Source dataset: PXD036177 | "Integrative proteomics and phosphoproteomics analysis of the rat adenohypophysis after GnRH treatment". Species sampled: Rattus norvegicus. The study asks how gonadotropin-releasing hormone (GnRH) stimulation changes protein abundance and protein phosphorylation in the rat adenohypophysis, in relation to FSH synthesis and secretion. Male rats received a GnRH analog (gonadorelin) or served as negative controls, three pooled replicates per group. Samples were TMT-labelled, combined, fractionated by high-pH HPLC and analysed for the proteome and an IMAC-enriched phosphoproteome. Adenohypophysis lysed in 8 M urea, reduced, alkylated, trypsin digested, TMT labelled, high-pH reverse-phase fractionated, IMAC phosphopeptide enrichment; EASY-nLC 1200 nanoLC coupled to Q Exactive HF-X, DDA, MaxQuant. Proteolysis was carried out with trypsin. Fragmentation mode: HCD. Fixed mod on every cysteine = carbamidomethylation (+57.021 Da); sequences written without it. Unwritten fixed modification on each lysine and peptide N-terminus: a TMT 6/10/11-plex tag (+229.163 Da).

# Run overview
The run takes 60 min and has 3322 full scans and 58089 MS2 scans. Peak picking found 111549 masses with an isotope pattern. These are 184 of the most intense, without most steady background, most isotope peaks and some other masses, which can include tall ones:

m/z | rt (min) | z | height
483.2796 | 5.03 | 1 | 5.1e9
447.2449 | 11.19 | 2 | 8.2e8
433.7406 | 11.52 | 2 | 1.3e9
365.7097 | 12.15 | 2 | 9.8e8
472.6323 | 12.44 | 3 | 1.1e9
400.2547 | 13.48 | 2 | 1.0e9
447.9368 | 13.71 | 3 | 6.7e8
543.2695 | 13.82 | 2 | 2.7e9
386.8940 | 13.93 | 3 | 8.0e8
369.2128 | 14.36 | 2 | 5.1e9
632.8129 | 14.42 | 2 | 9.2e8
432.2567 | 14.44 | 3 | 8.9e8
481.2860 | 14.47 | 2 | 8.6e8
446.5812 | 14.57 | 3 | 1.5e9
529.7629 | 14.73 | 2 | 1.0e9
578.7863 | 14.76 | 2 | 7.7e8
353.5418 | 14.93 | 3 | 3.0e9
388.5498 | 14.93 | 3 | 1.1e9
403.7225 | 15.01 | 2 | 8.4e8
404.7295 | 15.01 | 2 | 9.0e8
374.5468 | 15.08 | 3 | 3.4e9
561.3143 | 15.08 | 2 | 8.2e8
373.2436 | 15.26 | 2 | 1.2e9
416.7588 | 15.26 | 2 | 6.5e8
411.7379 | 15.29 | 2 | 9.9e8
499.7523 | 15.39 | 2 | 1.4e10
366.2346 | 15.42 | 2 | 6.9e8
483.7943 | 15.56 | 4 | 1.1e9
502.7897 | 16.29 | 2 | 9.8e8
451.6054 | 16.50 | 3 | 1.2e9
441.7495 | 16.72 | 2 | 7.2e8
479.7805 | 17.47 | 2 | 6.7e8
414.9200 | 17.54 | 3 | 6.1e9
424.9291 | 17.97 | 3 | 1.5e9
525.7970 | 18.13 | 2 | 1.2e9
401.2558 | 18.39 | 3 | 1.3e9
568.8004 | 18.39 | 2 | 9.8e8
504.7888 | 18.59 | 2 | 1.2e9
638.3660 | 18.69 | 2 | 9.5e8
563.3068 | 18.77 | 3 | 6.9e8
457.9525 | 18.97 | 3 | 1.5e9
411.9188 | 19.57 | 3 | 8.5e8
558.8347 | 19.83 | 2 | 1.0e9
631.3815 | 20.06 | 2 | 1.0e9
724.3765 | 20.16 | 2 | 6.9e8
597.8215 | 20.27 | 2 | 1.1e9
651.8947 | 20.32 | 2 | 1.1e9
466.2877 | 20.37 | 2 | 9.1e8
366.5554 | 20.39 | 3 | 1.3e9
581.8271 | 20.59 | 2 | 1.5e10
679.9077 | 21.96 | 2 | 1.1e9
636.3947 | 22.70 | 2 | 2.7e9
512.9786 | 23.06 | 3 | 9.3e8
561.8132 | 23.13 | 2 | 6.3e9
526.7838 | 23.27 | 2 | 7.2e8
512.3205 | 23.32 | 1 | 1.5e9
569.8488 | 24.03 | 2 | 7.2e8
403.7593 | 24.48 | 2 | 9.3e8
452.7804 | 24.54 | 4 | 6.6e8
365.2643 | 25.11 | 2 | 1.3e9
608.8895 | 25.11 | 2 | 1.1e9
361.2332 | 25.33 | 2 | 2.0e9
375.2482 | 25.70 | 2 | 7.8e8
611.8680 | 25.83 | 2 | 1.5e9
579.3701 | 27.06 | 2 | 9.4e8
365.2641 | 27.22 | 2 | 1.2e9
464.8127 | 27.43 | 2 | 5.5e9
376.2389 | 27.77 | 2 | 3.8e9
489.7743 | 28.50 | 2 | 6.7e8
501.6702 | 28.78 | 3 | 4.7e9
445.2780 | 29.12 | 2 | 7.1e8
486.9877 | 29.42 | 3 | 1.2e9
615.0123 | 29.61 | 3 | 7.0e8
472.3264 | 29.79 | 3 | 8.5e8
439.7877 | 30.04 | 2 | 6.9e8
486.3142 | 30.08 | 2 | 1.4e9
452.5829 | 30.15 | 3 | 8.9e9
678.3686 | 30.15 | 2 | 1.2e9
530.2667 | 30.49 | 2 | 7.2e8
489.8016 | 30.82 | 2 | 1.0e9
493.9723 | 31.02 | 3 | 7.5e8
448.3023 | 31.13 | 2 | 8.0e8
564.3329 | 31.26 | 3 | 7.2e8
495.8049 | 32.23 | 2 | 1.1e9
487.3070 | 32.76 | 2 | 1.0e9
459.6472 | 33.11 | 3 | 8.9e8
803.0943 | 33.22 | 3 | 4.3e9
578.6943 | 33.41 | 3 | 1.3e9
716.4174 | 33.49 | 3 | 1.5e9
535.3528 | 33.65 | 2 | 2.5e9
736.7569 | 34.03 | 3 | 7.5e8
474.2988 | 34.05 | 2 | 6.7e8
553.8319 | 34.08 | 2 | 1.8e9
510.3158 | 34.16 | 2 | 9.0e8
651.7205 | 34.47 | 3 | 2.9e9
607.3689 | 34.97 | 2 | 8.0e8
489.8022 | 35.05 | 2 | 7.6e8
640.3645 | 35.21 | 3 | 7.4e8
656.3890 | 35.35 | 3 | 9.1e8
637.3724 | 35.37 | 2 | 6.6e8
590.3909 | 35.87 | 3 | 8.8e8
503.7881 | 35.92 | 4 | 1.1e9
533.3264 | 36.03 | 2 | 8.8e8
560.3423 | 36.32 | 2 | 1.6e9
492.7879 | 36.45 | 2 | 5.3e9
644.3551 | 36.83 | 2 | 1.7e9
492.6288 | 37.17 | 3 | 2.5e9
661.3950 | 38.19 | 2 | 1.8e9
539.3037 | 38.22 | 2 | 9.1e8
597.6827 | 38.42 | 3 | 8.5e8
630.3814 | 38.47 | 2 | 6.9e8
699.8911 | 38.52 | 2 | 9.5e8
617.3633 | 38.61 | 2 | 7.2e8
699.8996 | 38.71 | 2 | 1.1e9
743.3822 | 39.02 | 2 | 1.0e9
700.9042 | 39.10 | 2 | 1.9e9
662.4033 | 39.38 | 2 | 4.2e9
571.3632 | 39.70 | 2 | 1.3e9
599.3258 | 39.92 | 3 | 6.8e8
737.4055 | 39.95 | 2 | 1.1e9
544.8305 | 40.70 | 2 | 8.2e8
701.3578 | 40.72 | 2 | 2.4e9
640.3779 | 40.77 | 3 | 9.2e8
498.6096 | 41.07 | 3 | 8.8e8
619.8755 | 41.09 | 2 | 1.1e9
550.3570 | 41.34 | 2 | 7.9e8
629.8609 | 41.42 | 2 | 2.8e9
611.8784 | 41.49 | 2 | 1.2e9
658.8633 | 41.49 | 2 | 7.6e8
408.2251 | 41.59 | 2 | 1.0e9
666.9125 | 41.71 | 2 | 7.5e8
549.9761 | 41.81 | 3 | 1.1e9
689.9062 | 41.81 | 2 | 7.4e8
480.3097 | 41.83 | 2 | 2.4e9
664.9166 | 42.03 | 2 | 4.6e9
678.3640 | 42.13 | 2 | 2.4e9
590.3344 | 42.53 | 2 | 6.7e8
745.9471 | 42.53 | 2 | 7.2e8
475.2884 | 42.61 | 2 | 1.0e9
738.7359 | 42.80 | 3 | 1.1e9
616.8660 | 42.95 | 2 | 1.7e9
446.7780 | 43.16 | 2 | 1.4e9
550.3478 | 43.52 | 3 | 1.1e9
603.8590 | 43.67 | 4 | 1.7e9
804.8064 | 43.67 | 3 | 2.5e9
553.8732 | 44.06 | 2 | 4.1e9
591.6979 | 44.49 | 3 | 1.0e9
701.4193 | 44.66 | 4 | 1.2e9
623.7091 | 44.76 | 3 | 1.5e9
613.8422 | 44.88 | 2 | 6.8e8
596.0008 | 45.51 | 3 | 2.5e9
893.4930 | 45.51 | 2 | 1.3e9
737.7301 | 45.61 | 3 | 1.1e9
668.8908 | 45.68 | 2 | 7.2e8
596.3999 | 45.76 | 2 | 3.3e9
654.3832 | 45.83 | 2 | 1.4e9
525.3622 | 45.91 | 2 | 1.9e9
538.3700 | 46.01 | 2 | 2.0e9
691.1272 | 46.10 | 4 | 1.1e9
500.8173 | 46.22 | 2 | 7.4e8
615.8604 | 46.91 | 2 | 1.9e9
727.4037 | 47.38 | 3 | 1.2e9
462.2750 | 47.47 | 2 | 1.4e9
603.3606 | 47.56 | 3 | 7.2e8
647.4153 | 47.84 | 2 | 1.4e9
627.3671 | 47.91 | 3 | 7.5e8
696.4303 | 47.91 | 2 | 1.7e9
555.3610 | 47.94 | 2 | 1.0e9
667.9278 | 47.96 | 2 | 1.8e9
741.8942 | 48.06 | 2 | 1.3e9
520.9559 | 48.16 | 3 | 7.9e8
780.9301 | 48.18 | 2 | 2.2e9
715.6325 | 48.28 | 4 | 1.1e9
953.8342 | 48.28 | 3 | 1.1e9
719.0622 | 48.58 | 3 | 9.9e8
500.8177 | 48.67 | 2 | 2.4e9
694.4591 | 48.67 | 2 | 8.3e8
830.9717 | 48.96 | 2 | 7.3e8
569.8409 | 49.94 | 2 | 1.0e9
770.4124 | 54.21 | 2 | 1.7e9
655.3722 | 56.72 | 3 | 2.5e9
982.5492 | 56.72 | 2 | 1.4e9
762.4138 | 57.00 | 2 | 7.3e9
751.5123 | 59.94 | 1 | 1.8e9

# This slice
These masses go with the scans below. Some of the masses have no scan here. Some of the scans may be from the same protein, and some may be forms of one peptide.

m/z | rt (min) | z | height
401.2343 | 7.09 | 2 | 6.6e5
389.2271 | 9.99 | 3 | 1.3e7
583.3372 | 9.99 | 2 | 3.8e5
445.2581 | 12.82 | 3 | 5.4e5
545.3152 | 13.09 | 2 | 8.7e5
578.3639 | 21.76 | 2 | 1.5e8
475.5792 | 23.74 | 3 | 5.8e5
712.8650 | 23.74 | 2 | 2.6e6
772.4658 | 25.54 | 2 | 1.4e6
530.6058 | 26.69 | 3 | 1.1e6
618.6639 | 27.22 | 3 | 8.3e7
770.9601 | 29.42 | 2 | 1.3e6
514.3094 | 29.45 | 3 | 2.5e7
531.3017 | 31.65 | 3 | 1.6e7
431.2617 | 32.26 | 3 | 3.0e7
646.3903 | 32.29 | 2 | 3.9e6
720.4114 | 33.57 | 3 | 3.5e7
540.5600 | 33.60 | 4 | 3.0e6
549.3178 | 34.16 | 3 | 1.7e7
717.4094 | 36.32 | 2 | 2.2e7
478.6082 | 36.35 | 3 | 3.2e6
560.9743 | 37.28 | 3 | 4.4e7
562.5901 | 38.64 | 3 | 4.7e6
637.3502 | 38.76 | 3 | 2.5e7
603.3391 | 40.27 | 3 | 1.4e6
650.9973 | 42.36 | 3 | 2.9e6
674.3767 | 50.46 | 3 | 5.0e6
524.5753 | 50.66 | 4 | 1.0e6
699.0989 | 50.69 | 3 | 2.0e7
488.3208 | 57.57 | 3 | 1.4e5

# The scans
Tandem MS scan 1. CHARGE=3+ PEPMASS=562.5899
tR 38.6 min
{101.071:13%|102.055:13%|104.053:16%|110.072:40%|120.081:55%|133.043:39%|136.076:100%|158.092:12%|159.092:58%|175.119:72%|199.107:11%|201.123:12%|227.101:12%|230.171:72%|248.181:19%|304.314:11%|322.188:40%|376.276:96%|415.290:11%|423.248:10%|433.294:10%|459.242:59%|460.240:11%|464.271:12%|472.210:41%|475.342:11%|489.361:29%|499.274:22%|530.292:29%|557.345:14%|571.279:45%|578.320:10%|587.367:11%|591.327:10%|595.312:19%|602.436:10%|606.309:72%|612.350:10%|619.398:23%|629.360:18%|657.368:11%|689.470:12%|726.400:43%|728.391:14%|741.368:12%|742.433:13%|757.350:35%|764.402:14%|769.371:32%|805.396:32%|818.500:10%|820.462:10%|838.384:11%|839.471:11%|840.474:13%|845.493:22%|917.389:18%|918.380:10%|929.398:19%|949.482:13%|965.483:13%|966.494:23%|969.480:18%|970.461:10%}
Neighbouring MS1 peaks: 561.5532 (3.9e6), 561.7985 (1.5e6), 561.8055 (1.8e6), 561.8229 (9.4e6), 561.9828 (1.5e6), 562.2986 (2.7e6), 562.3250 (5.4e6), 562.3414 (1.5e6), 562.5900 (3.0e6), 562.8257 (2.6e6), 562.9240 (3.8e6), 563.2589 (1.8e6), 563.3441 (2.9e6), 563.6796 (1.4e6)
Possible peptides:
#1 NDFYCWVCHR (secure)
Ions assigned: 175.119 is y1 | 472.210 is y3 | 571.279 is y4 | 757.350 is y5 | 917.389 is y6 | 459.242 is b2 | 606.309 is b3 | 769.371 is b4 | 929.398 is b5 | 158.092 is y1-NH3 | 578.320 is a3 | 110.072 is immonium H | 120.081 is immonium F | 133.043 is immonium C(cam) | 136.076 is immonium Y | 159.092 is immonium W | 230.171 is intact tag

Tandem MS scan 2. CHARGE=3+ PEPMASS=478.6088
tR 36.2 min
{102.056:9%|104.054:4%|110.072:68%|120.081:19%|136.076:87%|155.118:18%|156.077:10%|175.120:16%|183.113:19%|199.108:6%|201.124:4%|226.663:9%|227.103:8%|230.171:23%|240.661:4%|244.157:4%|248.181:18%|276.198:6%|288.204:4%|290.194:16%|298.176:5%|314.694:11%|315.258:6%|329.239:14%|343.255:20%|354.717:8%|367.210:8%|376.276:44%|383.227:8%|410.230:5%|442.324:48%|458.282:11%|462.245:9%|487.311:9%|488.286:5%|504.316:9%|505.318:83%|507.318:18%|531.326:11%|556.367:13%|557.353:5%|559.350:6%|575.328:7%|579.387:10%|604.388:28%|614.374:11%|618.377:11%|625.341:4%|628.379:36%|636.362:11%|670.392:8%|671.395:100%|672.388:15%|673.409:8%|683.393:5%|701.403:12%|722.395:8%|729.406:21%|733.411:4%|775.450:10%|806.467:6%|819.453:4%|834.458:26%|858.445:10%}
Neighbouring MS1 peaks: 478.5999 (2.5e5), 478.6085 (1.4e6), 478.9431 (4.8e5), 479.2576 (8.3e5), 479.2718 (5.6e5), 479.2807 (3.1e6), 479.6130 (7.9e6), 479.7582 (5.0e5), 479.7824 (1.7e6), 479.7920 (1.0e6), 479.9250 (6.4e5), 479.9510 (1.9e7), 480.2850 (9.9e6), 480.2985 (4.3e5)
Possible peptides:
#1 LDVGSPEMK (secure)
Ions assigned: 376.276 is y1 | 507.318 is y2 | 636.362 is y3 | 733.411 is y4 | 367.210 is y4²⁺ | 343.255 is b1 | 458.282 is b2 | 557.353 is b3 | 614.374 is b4 | 701.403 is b5 | 683.393 is b5-H2O | 315.258 is a1 | 673.409 is a5 | 102.056 is immonium E | 104.054 is immonium M | 230.171 is intact tag

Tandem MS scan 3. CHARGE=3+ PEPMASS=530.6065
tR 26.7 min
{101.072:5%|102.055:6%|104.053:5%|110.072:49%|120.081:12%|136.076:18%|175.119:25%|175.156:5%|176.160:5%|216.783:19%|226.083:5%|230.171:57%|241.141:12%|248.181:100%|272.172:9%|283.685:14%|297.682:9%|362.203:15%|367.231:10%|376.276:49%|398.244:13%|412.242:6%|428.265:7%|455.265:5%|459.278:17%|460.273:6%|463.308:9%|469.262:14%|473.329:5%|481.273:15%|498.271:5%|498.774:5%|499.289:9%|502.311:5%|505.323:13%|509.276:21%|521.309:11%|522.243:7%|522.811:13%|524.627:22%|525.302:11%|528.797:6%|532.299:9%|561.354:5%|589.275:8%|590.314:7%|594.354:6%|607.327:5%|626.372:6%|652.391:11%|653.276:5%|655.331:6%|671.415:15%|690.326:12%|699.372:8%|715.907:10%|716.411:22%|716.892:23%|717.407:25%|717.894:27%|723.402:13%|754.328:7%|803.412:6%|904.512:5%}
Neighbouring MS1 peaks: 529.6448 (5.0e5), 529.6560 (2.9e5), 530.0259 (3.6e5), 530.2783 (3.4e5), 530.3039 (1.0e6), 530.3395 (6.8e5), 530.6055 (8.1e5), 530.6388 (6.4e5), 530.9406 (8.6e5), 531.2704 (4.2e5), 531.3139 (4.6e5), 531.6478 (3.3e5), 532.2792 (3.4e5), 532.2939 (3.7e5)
Possible peptides:
#1 HNLELTMAEM[Oxidation]R (probable)
#2 HNLELTM[Oxidation]AEMR (outside chance)
Ions assigned for the leading candidate: 175.119 is y1 | 522.243 is y4 | 653.276 is y5 | 754.328 is y6 | 367.231 is b1 | 481.273 is b2 | 241.141 is b2²⁺ | 594.354 is b3 | 297.682 is b3²⁺ | 723.402 is b4 | 362.203 is b4²⁺ | 589.275 is y5-CH4SO | 690.326 is y6-CH4SO | 803.412 is y7-CH4SO | 509.276 is parent-CH4SO³⁺ | 102.055 is immonium E | 104.053 is immonium M | 110.072 is immonium H | 230.171 is intact tag

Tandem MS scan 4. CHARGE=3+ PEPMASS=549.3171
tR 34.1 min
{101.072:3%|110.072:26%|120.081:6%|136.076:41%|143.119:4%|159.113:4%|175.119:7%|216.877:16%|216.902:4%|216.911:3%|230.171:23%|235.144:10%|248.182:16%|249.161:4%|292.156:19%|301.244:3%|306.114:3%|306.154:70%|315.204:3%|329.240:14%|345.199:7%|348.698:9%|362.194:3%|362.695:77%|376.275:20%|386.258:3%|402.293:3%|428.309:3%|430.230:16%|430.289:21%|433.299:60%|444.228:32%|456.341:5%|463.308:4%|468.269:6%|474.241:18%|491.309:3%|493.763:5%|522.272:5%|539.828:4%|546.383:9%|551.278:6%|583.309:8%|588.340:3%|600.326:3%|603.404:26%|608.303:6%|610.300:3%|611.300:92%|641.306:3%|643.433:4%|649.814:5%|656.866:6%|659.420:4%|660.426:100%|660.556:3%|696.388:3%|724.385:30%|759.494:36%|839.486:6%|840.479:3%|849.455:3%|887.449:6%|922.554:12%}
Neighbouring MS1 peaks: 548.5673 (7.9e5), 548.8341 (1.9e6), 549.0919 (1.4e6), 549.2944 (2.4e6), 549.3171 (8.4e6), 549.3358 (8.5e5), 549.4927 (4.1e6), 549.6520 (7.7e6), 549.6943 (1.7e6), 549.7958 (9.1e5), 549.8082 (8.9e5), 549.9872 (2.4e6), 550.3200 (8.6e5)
Possible peptides:
#1 DEHLYVGGLGK (secure)
Ions assigned: 376.275 is y1 | 433.299 is y2 | 546.383 is y3 | 603.404 is y4 | 660.426 is y5 | 759.494 is y6 | 922.554 is y7 | 345.199 is b1 | 474.241 is b2 | 611.300 is b3 | 306.154 is b3²⁺ | 724.385 is b4 | 362.695 is b4²⁺ | 887.449 is b5 | 444.228 is b5²⁺ | 493.763 is b6²⁺ | 522.272 is b7²⁺ | 583.309 is a3 | 696.388 is a4 | 110.072 is immonium H | 136.076 is immonium Y | 230.171 is intact tag

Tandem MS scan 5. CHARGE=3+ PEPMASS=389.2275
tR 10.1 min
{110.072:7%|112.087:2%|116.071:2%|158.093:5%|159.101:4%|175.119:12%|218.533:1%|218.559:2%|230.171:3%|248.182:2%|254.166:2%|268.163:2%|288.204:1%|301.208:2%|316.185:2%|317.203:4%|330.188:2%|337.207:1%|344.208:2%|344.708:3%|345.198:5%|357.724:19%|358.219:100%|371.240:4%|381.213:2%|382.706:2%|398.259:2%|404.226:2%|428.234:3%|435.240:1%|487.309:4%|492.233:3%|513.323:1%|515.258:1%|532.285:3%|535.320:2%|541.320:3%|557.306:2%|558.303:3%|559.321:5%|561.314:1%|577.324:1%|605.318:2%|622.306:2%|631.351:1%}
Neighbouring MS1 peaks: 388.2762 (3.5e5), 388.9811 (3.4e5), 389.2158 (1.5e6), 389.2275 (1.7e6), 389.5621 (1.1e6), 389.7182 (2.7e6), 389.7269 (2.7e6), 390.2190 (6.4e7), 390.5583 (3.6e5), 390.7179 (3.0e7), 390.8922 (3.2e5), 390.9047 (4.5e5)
Possible peptides:
#1 APHVQASAR (secure)
Ions assigned: 175.119 is y1 | 404.226 is y4 | 532.285 is y5 | 631.351 is y6 | 301.208 is b1 | 398.259 is b2 | 535.320 is b3 | 268.163 is b3²⁺ | 158.093 is y1-NH3 | 515.258 is y5-NH3 | 110.072 is immonium H | 112.087 is immonium R-NH3 | 230.171 is intact tag

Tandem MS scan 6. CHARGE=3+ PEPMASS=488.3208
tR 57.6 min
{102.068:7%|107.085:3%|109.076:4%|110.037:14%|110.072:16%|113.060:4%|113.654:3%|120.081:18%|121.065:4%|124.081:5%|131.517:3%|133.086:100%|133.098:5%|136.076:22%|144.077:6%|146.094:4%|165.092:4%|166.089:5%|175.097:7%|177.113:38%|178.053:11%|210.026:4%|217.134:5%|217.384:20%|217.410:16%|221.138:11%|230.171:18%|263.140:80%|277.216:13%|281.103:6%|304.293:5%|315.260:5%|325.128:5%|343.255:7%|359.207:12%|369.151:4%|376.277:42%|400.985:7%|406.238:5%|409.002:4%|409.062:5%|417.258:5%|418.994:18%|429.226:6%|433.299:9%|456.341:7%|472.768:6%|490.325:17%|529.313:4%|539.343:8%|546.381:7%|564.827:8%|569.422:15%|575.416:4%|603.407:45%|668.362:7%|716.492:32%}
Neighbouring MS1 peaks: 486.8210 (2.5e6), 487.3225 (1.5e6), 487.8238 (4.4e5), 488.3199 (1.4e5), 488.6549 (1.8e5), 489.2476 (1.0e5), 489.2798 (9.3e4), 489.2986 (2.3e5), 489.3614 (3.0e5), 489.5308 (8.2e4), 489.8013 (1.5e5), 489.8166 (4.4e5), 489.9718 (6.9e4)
Possible peptides: unknown

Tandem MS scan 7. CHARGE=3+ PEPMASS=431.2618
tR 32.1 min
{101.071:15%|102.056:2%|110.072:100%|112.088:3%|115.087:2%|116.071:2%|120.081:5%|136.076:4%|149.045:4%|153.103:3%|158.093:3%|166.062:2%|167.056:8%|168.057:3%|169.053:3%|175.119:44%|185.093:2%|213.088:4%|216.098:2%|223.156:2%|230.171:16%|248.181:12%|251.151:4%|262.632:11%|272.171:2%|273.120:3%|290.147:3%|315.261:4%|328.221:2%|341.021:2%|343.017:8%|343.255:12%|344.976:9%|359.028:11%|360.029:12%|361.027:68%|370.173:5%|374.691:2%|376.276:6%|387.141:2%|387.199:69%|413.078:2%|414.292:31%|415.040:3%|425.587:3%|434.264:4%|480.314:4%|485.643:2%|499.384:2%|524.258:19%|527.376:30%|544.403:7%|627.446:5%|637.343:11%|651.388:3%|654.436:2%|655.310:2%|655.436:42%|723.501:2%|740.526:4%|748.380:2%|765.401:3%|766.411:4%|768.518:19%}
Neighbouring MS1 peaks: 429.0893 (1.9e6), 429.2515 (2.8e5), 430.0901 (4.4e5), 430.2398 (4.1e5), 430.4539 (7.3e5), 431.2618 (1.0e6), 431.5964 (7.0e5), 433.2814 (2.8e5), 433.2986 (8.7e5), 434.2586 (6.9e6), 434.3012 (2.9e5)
Possible peptides:
#1 LALQLHPDR (secure)
Ions assigned: 175.119 is y1 | 290.147 is y2 | 387.199 is y3 | 524.258 is y4 | 262.632 is y4²⁺ | 637.343 is y5 | 765.401 is y6 | 343.255 is b1 | 414.292 is b2 | 527.376 is b3 | 655.436 is b4 | 768.518 is b5 | 158.093 is y1-NH3 | 273.120 is y2-NH3 | 370.173 is y3-NH3 | 748.380 is y6-NH3 | 374.691 is y6-NH3²⁺ | 315.261 is a1 | 499.384 is a3 | 740.526 is a5 | 425.587 is parent-NH3³⁺ | 185.093 is int PD-CO | 213.088 is int PD | 223.156 is int LH-CO | 251.151 is int LH | 101.071 is immonium Q | 110.072 is immonium H | 112.088 is immonium R-NH3 | 230.171 is intact tag

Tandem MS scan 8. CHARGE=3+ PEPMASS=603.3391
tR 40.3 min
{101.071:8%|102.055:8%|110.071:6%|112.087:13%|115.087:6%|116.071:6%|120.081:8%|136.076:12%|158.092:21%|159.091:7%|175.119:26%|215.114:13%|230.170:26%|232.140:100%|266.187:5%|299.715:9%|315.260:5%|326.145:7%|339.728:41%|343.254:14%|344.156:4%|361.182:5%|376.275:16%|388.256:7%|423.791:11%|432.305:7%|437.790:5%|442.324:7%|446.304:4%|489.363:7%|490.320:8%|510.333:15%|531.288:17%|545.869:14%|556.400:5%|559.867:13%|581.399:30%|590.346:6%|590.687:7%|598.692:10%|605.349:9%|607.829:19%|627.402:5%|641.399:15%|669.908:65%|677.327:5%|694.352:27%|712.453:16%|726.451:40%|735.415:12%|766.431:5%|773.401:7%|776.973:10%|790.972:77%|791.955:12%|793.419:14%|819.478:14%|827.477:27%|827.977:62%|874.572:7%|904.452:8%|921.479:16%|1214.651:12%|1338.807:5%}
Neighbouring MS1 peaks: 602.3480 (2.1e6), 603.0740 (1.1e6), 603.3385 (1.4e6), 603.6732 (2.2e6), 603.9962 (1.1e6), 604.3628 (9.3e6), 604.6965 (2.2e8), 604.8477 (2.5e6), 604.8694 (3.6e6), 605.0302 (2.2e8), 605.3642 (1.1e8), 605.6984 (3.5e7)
Possible peptides:
#1 GQSDVGVAVFENK (probable)
Ions assigned: 376.275 is y1 | 490.320 is y2 | 766.431 is y4 | 773.401 is b6 | 101.071 is immonium Q | 102.055 is immonium E | 120.081 is immonium F | 230.170 is intact tag

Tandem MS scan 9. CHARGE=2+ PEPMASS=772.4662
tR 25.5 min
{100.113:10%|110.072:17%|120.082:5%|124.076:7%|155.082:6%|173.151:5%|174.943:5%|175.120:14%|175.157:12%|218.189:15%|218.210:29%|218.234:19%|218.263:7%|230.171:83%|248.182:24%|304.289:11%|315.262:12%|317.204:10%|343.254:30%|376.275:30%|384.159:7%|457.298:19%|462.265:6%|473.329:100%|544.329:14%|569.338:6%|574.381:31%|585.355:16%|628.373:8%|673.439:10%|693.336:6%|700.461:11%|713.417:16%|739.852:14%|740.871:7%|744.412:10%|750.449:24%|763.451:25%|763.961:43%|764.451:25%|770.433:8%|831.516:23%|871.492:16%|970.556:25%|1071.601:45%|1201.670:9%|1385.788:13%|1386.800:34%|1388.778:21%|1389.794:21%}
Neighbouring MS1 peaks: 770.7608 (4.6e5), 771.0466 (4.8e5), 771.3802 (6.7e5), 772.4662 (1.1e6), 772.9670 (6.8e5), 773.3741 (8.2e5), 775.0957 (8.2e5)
Possible peptides:
#1 LNQQGTVTPK (secure)
Ions assigned: 376.275 is y1 | 473.329 is y2 | 574.381 is y3 | 673.439 is y4 | 831.516 is y6 | 544.329 is y8²⁺ | 1201.670 is y9 | 343.254 is b1 | 457.298 is b2 | 585.355 is b3 | 713.417 is b4 | 770.433 is b5 | 871.492 is b6 | 970.556 is b7 | 1071.601 is b8 | 315.262 is a1 | 763.451 is parent-H2O²⁺ | 763.961 is parent-NH3²⁺ | 230.171 is intact tag

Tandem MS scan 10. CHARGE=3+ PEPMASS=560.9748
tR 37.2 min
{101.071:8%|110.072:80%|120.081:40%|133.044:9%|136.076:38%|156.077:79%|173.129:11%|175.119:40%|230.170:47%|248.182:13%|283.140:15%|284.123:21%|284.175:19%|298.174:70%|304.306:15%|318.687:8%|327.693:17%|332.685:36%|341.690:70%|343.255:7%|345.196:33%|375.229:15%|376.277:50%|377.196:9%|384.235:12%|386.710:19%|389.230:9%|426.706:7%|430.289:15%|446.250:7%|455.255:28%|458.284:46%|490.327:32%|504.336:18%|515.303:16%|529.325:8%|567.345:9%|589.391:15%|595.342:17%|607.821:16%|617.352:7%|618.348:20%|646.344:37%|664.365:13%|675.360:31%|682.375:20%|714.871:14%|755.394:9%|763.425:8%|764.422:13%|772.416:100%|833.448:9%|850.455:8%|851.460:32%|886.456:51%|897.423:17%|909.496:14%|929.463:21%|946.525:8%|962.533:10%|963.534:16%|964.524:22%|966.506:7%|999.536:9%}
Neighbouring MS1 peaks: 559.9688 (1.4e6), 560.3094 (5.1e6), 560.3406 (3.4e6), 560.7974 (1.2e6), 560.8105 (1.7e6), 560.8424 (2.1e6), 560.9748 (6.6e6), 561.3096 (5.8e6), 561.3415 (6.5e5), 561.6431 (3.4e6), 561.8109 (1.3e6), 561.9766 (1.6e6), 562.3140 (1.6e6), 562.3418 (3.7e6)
Possible peptides:
#1 DIHSINPGQLMAR (secure)
Ions assigned: 175.119 is y1 | 377.196 is y3 | 618.348 is y5 | 675.360 is y6 | 772.416 is y7 | 386.710 is y7²⁺ | 886.456 is y8 | 999.536 is y9 | 345.196 is b1 | 458.284 is b2 | 595.342 is b3 | 298.174 is b3²⁺ | 682.375 is b4 | 341.690 is b4²⁺ | 909.496 is b6 | 455.255 is b6²⁺ | 755.394 is y7-NH3 | 664.365 is b4-H2O | 332.685 is b4-H2O²⁺ | 389.230 is b5-H2O²⁺ | 446.250 is b6-H2O²⁺ | 430.289 is a2 | 567.345 is a3 | 283.140 is int PGQ | 101.071 is immonium Q | 110.072 is immonium H | 230.170 is intact tag

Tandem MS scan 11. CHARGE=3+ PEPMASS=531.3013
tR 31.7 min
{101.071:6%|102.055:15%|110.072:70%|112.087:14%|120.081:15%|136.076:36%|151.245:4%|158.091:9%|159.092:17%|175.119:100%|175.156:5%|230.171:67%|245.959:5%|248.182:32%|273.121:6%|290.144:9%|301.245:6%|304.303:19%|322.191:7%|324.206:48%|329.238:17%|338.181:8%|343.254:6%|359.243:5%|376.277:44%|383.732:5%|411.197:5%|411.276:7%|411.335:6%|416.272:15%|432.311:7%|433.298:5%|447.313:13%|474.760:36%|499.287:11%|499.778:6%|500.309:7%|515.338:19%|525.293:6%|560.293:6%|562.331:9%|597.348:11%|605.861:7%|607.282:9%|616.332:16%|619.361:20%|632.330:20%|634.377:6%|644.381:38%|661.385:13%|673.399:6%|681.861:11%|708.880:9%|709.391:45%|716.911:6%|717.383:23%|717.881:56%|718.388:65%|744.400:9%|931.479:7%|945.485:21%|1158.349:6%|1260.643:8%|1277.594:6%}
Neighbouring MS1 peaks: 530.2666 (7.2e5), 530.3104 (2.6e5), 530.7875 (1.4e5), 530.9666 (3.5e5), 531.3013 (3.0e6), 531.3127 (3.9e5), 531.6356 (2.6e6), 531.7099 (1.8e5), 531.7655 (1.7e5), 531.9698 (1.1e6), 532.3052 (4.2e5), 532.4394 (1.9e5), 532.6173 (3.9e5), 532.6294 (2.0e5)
Possible peptides:
#1 VSVEWDKDR (secure)
Ions assigned: 175.119 is y1 | 290.144 is y2 | 324.206 is y3²⁺ | 474.760 is y5²⁺ | 632.330 is y8²⁺ | 329.238 is b1 | 416.272 is b2 | 515.338 is b3 | 644.381 is b4 | 945.485 is b6 | 709.391 is b8²⁺ | 158.091 is y1-NH3 | 273.121 is y2-NH3 | 931.479 is y5-NH3 | 301.245 is a1 | 525.293 is parent-H2O³⁺ | 102.055 is immonium E | 112.087 is immonium R-NH3 | 159.092 is immonium W | 230.171 is intact tag

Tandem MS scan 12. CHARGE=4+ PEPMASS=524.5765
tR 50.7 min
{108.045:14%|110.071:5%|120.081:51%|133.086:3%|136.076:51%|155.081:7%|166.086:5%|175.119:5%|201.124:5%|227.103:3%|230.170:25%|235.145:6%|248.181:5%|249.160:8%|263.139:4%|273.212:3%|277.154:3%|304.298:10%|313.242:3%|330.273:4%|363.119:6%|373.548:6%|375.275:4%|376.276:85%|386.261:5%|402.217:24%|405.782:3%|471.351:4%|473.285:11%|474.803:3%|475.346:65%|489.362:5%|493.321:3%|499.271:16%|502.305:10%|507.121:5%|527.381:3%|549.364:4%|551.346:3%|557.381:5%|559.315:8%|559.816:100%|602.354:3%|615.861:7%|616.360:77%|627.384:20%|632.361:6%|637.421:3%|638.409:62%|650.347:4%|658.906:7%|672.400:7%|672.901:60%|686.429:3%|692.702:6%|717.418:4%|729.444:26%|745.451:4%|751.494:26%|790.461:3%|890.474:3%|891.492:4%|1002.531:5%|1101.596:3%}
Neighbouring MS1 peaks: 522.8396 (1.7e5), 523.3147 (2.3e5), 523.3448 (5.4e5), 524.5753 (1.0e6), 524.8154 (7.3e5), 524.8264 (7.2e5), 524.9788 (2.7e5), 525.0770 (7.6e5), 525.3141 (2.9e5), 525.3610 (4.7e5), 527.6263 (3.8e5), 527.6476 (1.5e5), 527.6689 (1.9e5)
Possible peptides:
#1 GDPFKDIILYVK (secure)
Ions assigned: 376.276 is y1 | 475.346 is y2 | 638.409 is y3 | 751.494 is y4 | 402.217 is b2 | 499.271 is b3 | 502.305 is b5²⁺ | 559.816 is b6²⁺ | 616.360 is b7²⁺ | 672.901 is b8²⁺ | 729.444 is b9²⁺ | 1101.596 is b6-NH3 | 235.145 is int YV-CO | 249.160 is int LY-CO | 263.139 is int YV | 277.154 is int LY | 717.418 is int DPFK | 120.081 is immonium F | 136.076 is immonium Y | 230.170 is intact tag

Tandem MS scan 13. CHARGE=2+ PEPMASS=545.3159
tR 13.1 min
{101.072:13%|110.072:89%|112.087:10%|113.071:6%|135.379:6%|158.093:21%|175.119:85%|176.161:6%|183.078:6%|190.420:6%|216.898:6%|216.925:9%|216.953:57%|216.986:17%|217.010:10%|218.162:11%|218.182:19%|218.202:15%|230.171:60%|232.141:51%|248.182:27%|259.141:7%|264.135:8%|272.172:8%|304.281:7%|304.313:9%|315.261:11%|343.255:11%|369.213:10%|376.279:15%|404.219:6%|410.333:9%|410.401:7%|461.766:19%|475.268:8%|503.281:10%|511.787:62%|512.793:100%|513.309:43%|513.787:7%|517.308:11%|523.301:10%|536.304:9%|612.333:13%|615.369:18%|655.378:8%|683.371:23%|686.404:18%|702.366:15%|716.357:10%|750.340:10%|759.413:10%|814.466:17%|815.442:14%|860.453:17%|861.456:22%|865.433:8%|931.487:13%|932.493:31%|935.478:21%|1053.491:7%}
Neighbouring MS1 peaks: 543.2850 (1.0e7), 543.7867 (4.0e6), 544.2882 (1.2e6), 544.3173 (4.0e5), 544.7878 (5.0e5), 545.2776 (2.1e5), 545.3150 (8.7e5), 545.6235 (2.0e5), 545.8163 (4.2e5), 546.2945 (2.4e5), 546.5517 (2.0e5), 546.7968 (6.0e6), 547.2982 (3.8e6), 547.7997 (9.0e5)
Possible peptides:
#1 TGNLAQTR (probable)
Ions assigned: 175.119 is y1 | 475.268 is y4 | 759.413 is y7 | 615.369 is b4 | 686.404 is b5 | 814.466 is b6 | 158.093 is y1-NH3 | 259.141 is y2-NH3 | 536.304 is parent-H2O²⁺ | 101.072 is immonium Q | 112.087 is immonium R-NH3 | 230.171 is intact tag

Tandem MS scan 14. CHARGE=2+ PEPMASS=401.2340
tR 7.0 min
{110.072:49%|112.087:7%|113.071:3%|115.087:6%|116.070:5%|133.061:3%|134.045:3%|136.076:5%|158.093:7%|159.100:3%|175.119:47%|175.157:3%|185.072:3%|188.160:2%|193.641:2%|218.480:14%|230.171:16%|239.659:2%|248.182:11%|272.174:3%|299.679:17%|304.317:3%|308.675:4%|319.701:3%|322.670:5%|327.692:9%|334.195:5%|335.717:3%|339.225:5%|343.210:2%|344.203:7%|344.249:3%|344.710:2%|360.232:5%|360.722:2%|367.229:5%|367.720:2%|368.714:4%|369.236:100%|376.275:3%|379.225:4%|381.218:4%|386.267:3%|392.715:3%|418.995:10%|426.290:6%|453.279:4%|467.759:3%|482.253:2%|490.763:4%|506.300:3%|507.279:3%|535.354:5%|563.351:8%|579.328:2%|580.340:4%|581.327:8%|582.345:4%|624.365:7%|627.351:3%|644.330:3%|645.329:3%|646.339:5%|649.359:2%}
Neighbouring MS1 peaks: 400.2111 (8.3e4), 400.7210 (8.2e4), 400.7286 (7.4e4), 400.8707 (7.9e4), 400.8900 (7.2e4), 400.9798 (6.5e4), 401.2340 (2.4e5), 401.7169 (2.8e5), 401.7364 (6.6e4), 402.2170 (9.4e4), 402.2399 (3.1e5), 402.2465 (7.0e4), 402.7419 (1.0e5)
Possible peptides: none found

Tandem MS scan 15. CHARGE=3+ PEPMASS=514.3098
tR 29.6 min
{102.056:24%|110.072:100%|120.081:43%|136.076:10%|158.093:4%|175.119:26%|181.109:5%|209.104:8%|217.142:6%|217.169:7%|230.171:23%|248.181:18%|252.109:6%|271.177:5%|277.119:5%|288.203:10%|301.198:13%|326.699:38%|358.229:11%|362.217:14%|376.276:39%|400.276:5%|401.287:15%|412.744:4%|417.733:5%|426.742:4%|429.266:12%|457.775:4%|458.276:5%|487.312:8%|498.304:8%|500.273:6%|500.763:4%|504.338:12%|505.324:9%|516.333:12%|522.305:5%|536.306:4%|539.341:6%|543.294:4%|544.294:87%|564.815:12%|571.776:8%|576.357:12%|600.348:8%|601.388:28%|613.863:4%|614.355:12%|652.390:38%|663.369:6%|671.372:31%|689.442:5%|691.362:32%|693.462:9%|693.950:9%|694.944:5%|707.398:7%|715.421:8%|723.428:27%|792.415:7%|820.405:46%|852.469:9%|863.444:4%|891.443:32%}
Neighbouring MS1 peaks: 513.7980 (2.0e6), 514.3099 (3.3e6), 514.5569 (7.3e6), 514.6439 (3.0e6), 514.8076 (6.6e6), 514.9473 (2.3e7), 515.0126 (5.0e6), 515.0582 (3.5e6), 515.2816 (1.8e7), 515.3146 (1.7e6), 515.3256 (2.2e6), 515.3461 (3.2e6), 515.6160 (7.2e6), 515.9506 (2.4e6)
Possible peptides:
#1 GVLESHLAEK (secure)
Ions assigned: 376.276 is y1 | 505.324 is y2 | 576.357 is y3 | 689.442 is y4 | 715.421 is b5 | 852.469 is b6 | 426.742 is b6²⁺ | 487.312 is y2-H2O | 417.733 is b6-H2O²⁺ | 102.056 is immonium E | 110.072 is immonium H | 230.171 is intact tag
Probable second peptide in the scan: QADFEAHNILR [z=3] - 175.119 is y1 | 288.203 is y2 | 401.287 is y3 | 429.266 is b2 | 544.294 is b3 | 652.390 is y5 | 691.362 is b4 | 723.428 is y6 | 820.405 is b5 | 891.443 is b6

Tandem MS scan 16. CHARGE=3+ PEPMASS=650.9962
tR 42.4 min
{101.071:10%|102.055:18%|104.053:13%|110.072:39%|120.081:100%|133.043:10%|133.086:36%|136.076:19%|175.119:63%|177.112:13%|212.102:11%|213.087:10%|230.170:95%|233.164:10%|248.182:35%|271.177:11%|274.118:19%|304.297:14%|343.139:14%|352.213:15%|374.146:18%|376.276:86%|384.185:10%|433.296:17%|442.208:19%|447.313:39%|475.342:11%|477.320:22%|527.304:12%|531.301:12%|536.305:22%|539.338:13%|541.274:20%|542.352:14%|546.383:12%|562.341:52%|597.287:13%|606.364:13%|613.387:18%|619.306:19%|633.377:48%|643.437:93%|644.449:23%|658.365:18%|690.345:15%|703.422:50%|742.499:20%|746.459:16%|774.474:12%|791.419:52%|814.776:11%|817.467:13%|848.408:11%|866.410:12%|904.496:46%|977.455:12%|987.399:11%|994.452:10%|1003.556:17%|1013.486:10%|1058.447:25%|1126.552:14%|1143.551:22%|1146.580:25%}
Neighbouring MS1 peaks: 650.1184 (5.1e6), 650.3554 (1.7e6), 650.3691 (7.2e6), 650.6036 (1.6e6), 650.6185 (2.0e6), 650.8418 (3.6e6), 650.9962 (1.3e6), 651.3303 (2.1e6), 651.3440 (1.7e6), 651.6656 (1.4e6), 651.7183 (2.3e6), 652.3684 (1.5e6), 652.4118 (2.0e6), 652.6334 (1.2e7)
Possible peptides:
#1 M[Oxidation]YGCTEAFLADAK (secure)
Ions assigned: 376.276 is y1 | 447.313 is y2 | 562.341 is y3 | 633.377 is y4 | 746.459 is y5 | 597.287 is b3 | 1058.447 is b7 | 994.452 is b7-CH4SO | 102.055 is immonium E | 104.053 is immonium M | 120.081 is immonium F | 133.043 is immonium C(cam) | 136.076 is immonium Y | 230.170 is intact tag

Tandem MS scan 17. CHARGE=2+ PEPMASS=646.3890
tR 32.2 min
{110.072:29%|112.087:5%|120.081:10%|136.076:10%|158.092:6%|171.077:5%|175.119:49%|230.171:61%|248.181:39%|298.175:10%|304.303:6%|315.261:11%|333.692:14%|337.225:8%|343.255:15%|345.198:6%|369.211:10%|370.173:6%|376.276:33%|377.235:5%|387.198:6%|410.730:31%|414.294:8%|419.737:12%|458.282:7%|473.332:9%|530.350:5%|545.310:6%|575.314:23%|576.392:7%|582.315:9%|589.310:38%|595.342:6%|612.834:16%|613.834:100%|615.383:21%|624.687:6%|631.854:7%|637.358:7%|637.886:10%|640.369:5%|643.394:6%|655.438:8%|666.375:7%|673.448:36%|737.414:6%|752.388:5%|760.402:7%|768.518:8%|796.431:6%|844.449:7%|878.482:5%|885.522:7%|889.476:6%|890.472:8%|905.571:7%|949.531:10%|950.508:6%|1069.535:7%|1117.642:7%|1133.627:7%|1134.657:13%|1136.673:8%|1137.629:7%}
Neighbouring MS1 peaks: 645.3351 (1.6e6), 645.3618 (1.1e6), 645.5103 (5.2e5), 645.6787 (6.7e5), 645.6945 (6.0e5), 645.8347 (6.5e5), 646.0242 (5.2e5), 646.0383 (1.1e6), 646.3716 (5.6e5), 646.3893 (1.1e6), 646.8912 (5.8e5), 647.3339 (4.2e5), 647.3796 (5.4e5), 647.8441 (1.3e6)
The same neutral mass as scan 7, at another charge and at about the same time. Recurring here: that scan's b1, b2, b4, b5, y1 and y3.
Possible peptides:
#1 LALQLHPDR (secure)
Ions assigned: 175.119 is y1 | 387.198 is y3 | 878.482 is y7 | 949.531 is y8 | 343.255 is b1 | 414.294 is b2 | 655.438 is b4 | 768.518 is b5 | 905.571 is b6 | 1117.642 is b8 | 158.092 is y1-NH3 | 370.173 is y3-NH3 | 315.261 is a1 | 637.886 is parent-NH3²⁺ | 110.072 is immonium H | 112.087 is immonium R-NH3 | 230.171 is intact tag

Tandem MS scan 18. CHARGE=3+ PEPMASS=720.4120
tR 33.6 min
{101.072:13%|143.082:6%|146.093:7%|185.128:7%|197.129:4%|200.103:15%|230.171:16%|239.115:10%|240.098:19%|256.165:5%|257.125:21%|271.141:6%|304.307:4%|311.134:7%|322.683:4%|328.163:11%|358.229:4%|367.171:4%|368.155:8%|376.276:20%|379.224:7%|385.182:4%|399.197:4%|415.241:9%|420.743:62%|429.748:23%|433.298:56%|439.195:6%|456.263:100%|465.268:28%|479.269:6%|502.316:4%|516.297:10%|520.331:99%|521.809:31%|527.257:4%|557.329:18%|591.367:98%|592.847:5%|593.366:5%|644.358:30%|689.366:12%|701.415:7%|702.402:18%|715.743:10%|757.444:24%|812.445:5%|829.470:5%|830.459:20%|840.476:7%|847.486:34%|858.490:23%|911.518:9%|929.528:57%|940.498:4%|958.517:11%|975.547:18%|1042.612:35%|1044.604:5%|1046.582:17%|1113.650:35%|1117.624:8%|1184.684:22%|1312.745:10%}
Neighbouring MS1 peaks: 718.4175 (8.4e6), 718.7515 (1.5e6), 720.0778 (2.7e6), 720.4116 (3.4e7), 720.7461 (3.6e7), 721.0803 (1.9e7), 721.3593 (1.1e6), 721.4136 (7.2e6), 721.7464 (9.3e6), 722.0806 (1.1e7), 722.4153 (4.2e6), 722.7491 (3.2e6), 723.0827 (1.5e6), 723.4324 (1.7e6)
Possible peptides:
#1 QSAQLTALAAQQQASGK (secure)
Ions assigned: 376.276 is y1 | 433.298 is y2 | 520.331 is y3 | 591.367 is y4 | 847.486 is y6 | 975.547 is y7 | 1046.582 is y8 | 1117.624 is y9 | 358.229 is b1 | 516.297 is b3 | 644.358 is b4 | 757.444 is b5 | 858.490 is b6 | 929.528 is b7 | 1042.612 is b8 | 1113.650 is b9 | 1184.684 is b10 | 1312.745 is b11 | 502.316 is y3-H2O | 701.415 is y5-H2O | 702.402 is y5-NH3 | 829.470 is y6-H2O | 830.459 is y6-NH3 | 415.241 is y6-H2O²⁺ | 958.517 is y7-NH3 | 479.269 is y7-H2O²⁺ | 840.476 is b6-H2O | 911.518 is b7-H2O | 143.082 is int AA | 185.128 is int AL | 200.103 is int AQ | 256.165 is int ALA | 257.125 is int QQ | 271.141 is int AAQ | 328.163 is int AQQ | 385.182 is int QQQ | 399.197 is int AAQQ | 101.072 is immonium Q | 230.171 is intact tag

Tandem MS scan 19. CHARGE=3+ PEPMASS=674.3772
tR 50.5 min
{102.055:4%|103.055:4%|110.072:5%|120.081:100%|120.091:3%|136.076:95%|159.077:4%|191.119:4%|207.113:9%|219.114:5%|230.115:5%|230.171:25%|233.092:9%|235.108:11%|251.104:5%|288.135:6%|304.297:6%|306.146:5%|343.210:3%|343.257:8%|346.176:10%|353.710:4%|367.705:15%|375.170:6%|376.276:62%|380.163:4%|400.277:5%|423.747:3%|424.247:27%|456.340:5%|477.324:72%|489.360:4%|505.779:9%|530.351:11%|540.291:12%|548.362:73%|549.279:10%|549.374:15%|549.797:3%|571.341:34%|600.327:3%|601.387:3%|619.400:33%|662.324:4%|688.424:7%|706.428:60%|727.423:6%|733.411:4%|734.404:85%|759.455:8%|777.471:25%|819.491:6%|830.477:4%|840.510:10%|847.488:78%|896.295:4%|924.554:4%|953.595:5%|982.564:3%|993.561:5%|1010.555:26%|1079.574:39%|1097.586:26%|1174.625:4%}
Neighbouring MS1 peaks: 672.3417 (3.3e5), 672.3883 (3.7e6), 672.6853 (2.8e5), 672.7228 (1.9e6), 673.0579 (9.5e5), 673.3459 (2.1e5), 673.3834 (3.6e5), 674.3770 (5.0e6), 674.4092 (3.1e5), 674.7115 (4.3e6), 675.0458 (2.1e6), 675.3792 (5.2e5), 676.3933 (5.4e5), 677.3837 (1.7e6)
Possible peptides:
#1 GLGNYLYSFASAATK (secure)
Ions assigned: 376.276 is y1 | 477.324 is y2 | 548.362 is y3 | 619.400 is y4 | 706.428 is y5 | 777.471 is y6 | 1174.625 is y9 | 400.277 is b2 | 571.341 is b4 | 734.404 is b5 | 847.488 is b6 | 1010.555 is b7 | 1097.586 is b8 | 530.351 is y3-H2O | 601.387 is y4-H2O | 688.424 is y5-H2O | 759.455 is y6-H2O | 993.561 is y8-H2O | 1079.574 is b8-H2O | 819.491 is a6 | 982.564 is a7 | 159.077 is int AS | 191.119 is int FA-CO | 207.113 is int SF-CO | 219.114 is int FA | 230.115 is int ASA | 233.092 is int YS-H2O | 235.108 is int SF | 251.104 is int YS | 288.135 is int SFA-H2O | 306.146 is int SFA | 120.081 is immonium F | 136.076 is immonium Y | 230.171 is intact tag

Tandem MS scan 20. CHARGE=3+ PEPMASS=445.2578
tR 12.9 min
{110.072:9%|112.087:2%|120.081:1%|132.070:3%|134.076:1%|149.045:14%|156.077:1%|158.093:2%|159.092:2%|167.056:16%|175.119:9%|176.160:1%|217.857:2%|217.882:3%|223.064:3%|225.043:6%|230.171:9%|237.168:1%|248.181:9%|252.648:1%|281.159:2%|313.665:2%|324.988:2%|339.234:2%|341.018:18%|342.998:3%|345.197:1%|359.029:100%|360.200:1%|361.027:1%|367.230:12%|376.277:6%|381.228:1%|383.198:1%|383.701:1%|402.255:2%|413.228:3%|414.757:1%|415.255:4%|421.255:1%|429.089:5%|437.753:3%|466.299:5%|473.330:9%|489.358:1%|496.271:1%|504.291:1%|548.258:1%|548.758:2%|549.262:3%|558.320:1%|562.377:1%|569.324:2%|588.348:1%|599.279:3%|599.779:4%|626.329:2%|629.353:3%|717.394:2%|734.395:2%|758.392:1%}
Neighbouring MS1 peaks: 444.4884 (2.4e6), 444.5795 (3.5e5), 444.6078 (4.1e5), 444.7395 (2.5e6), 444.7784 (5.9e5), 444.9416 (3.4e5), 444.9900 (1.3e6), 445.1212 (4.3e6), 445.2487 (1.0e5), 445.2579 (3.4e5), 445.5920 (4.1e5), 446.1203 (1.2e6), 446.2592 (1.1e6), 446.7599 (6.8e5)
Possible peptides:
#1 HHGWNPK (probable)
Ions assigned: 376.277 is y1 | 473.330 is y2 | 237.168 is y2²⁺ | 367.230 is b1 | 504.291 is b2 | 252.648 is b2²⁺ | 281.159 is b3²⁺ | 339.234 is a1 | 110.072 is immonium H | 159.092 is immonium W | 230.171 is intact tag

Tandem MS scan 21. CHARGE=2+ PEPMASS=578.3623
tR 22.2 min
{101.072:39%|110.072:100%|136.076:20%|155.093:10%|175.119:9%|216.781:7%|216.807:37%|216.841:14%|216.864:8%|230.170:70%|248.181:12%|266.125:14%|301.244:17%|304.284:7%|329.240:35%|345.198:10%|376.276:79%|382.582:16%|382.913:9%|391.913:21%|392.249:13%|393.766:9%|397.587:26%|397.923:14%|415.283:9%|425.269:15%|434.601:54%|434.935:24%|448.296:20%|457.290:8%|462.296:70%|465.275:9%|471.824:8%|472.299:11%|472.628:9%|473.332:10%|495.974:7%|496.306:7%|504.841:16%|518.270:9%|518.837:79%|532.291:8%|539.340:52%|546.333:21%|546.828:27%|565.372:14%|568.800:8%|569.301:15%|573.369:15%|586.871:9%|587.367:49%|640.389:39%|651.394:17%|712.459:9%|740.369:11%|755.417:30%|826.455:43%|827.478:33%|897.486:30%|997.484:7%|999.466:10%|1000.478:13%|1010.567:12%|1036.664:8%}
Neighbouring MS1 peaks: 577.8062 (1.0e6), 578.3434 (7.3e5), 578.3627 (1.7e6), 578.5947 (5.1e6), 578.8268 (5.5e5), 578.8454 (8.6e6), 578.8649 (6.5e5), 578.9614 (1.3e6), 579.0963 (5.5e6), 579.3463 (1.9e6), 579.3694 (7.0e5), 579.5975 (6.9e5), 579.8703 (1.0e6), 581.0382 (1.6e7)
Possible peptides:
#1 VDPAPAK (probable)
Ions assigned: 376.276 is y1 | 712.459 is y5 | 827.478 is y6 | 329.240 is b1 | 301.244 is a1 | 230.170 is intact tag

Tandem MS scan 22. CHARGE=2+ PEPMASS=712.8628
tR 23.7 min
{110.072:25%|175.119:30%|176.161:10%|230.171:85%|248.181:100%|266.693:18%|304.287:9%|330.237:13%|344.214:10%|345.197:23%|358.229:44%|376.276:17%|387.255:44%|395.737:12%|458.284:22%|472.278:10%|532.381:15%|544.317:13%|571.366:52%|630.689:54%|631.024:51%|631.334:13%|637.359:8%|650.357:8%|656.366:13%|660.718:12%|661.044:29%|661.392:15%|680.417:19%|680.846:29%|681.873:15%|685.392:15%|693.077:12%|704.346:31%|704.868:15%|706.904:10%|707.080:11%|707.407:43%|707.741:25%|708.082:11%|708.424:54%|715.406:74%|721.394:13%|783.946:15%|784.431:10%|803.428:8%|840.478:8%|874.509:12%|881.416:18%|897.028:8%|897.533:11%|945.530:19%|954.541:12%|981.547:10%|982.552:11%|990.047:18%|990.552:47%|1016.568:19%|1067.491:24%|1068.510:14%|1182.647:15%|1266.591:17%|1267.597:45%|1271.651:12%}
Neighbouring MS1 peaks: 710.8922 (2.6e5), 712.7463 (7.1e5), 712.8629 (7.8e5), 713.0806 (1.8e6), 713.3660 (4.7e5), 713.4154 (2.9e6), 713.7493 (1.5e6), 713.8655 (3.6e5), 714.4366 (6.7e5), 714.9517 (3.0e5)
Possible peptides:
#1 QWCANCK (probable)
Ions assigned: 376.276 is y1 | 650.357 is y3 | 721.394 is y4 | 881.416 is y5 | 1067.491 is y6 | 358.229 is b1 | 544.317 is b2 | 704.346 is b3 | 330.237 is a1 | 230.171 is intact tag

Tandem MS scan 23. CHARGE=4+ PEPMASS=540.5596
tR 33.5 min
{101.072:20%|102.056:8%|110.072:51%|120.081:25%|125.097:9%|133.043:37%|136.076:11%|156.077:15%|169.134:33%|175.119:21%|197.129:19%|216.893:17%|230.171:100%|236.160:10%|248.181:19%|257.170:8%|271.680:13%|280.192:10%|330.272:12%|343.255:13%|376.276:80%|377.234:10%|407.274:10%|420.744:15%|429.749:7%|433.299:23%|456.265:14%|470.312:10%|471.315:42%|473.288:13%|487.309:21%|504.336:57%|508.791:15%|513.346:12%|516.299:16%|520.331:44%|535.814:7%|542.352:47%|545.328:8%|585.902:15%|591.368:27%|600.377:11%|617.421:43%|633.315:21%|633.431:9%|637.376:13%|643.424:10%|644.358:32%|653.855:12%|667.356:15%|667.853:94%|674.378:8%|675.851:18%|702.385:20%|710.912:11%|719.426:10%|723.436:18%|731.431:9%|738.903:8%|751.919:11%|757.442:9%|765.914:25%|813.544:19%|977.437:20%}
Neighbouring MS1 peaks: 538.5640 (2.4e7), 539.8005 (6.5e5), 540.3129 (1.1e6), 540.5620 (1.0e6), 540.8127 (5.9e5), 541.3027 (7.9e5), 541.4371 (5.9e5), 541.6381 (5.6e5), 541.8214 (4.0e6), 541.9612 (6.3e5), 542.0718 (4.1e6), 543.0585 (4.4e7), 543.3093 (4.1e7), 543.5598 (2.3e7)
Same neutral mass as scan 18, in a different charge state and at about the same time. Shared peaks include scan 18's b3, b4, b5, y1, y2, y3 and y4.
Possible peptides:
#1 QSAQLTALAAQQQASGK (secure)
Ions assigned: 376.276 is y1 | 433.299 is y2 | 520.331 is y3 | 591.368 is y4 | 719.426 is y5 | 516.299 is b3 | 644.358 is b4 | 757.442 is b5 | 101.072 is immonium Q | 230.171 is intact tag

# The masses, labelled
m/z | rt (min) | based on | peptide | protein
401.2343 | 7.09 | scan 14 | not assigned | -
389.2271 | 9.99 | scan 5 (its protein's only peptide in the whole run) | APHVQASAR | Fam8a1 (rests on one peptide)
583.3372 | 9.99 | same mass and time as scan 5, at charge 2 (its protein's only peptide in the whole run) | APHVQASAR | Fam8a1 (rests on one peptide)
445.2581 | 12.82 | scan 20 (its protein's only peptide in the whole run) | HHGWNPK | Spsb2 (rests on one peptide)
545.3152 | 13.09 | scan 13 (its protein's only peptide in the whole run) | TGNLAQTR | Myo3b (rests on one peptide)
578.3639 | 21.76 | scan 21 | VDPAPAK | Zmynd8
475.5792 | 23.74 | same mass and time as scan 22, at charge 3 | QWCANCK | Zmynd8
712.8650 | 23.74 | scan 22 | QWCANCK | Zmynd8
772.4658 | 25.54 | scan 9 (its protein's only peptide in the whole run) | LNQQGTVTPK | Sec14l2 (rests on one peptide)
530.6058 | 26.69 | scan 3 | HNLELTMAEM[Oxidation]R (site uncertain) | Zmynd8
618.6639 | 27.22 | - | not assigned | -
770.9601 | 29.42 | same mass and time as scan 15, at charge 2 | GVLESHLAEK | Cant1
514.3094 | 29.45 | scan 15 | GVLESHLAEK | Cant1
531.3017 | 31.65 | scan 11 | VSVEWDKDR | Cant1
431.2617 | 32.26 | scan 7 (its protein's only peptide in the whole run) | LALQLHPDR | Dnajb11 (rests on one peptide)
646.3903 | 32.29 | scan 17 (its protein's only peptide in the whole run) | LALQLHPDR | Dnajb11 (rests on one peptide)
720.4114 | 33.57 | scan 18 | QSAQLTALAAQQQASGK | Syap1
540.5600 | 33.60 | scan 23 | QSAQLTALAAQQQASGK | Syap1
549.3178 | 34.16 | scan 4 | DEHLYVGGLGK | Cant1
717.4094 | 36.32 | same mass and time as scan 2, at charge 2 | LDVGSPEMK | Bcap31
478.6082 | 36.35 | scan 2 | LDVGSPEMK | Bcap31
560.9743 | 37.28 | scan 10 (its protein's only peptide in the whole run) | DIHSINPGQLMAR | Stard3nl (rests on one peptide)
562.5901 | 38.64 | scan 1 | NDFYCWVCHR | Zmynd8
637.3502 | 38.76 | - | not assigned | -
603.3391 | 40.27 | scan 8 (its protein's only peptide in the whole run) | GQSDVGVAVFENK | Klhl9 (rests on one peptide)
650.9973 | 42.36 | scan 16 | M[Oxidation]YGCTEAFLADAK | Zmynd8
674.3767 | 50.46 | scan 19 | GLGNYLYSFASAATK | Syap1
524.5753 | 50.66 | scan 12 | GDPFKDIILYVK | Bzw1
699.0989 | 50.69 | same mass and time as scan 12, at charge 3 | GDPFKDIILYVK | Bzw1
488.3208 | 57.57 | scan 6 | not assigned | -

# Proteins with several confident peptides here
- Scans 1, 3, 16, 21 and 22: 5 peptides of Zinc finger, MYND-type containing 8 (Zmynd8, A0A8I5XZV4). These scans cover residues 118-127, 237-249, 691-697, 1024-1034 and 1067-1073 of its 1267 residues.
- Scans 4, 11 and 15: 3 peptides of Soluble calcium-activated nucleotidase 1 (Cant1, Q8K4Y7). These scans cover residues 145-163 and 223-233 of its 403 residues.
- Scans 18, 19 and 23: 2 peptides of Synapse-associated protein 1 (Syap1, A6K2N4). These scans cover residues 65-79 and 220-236 of its 360 residues.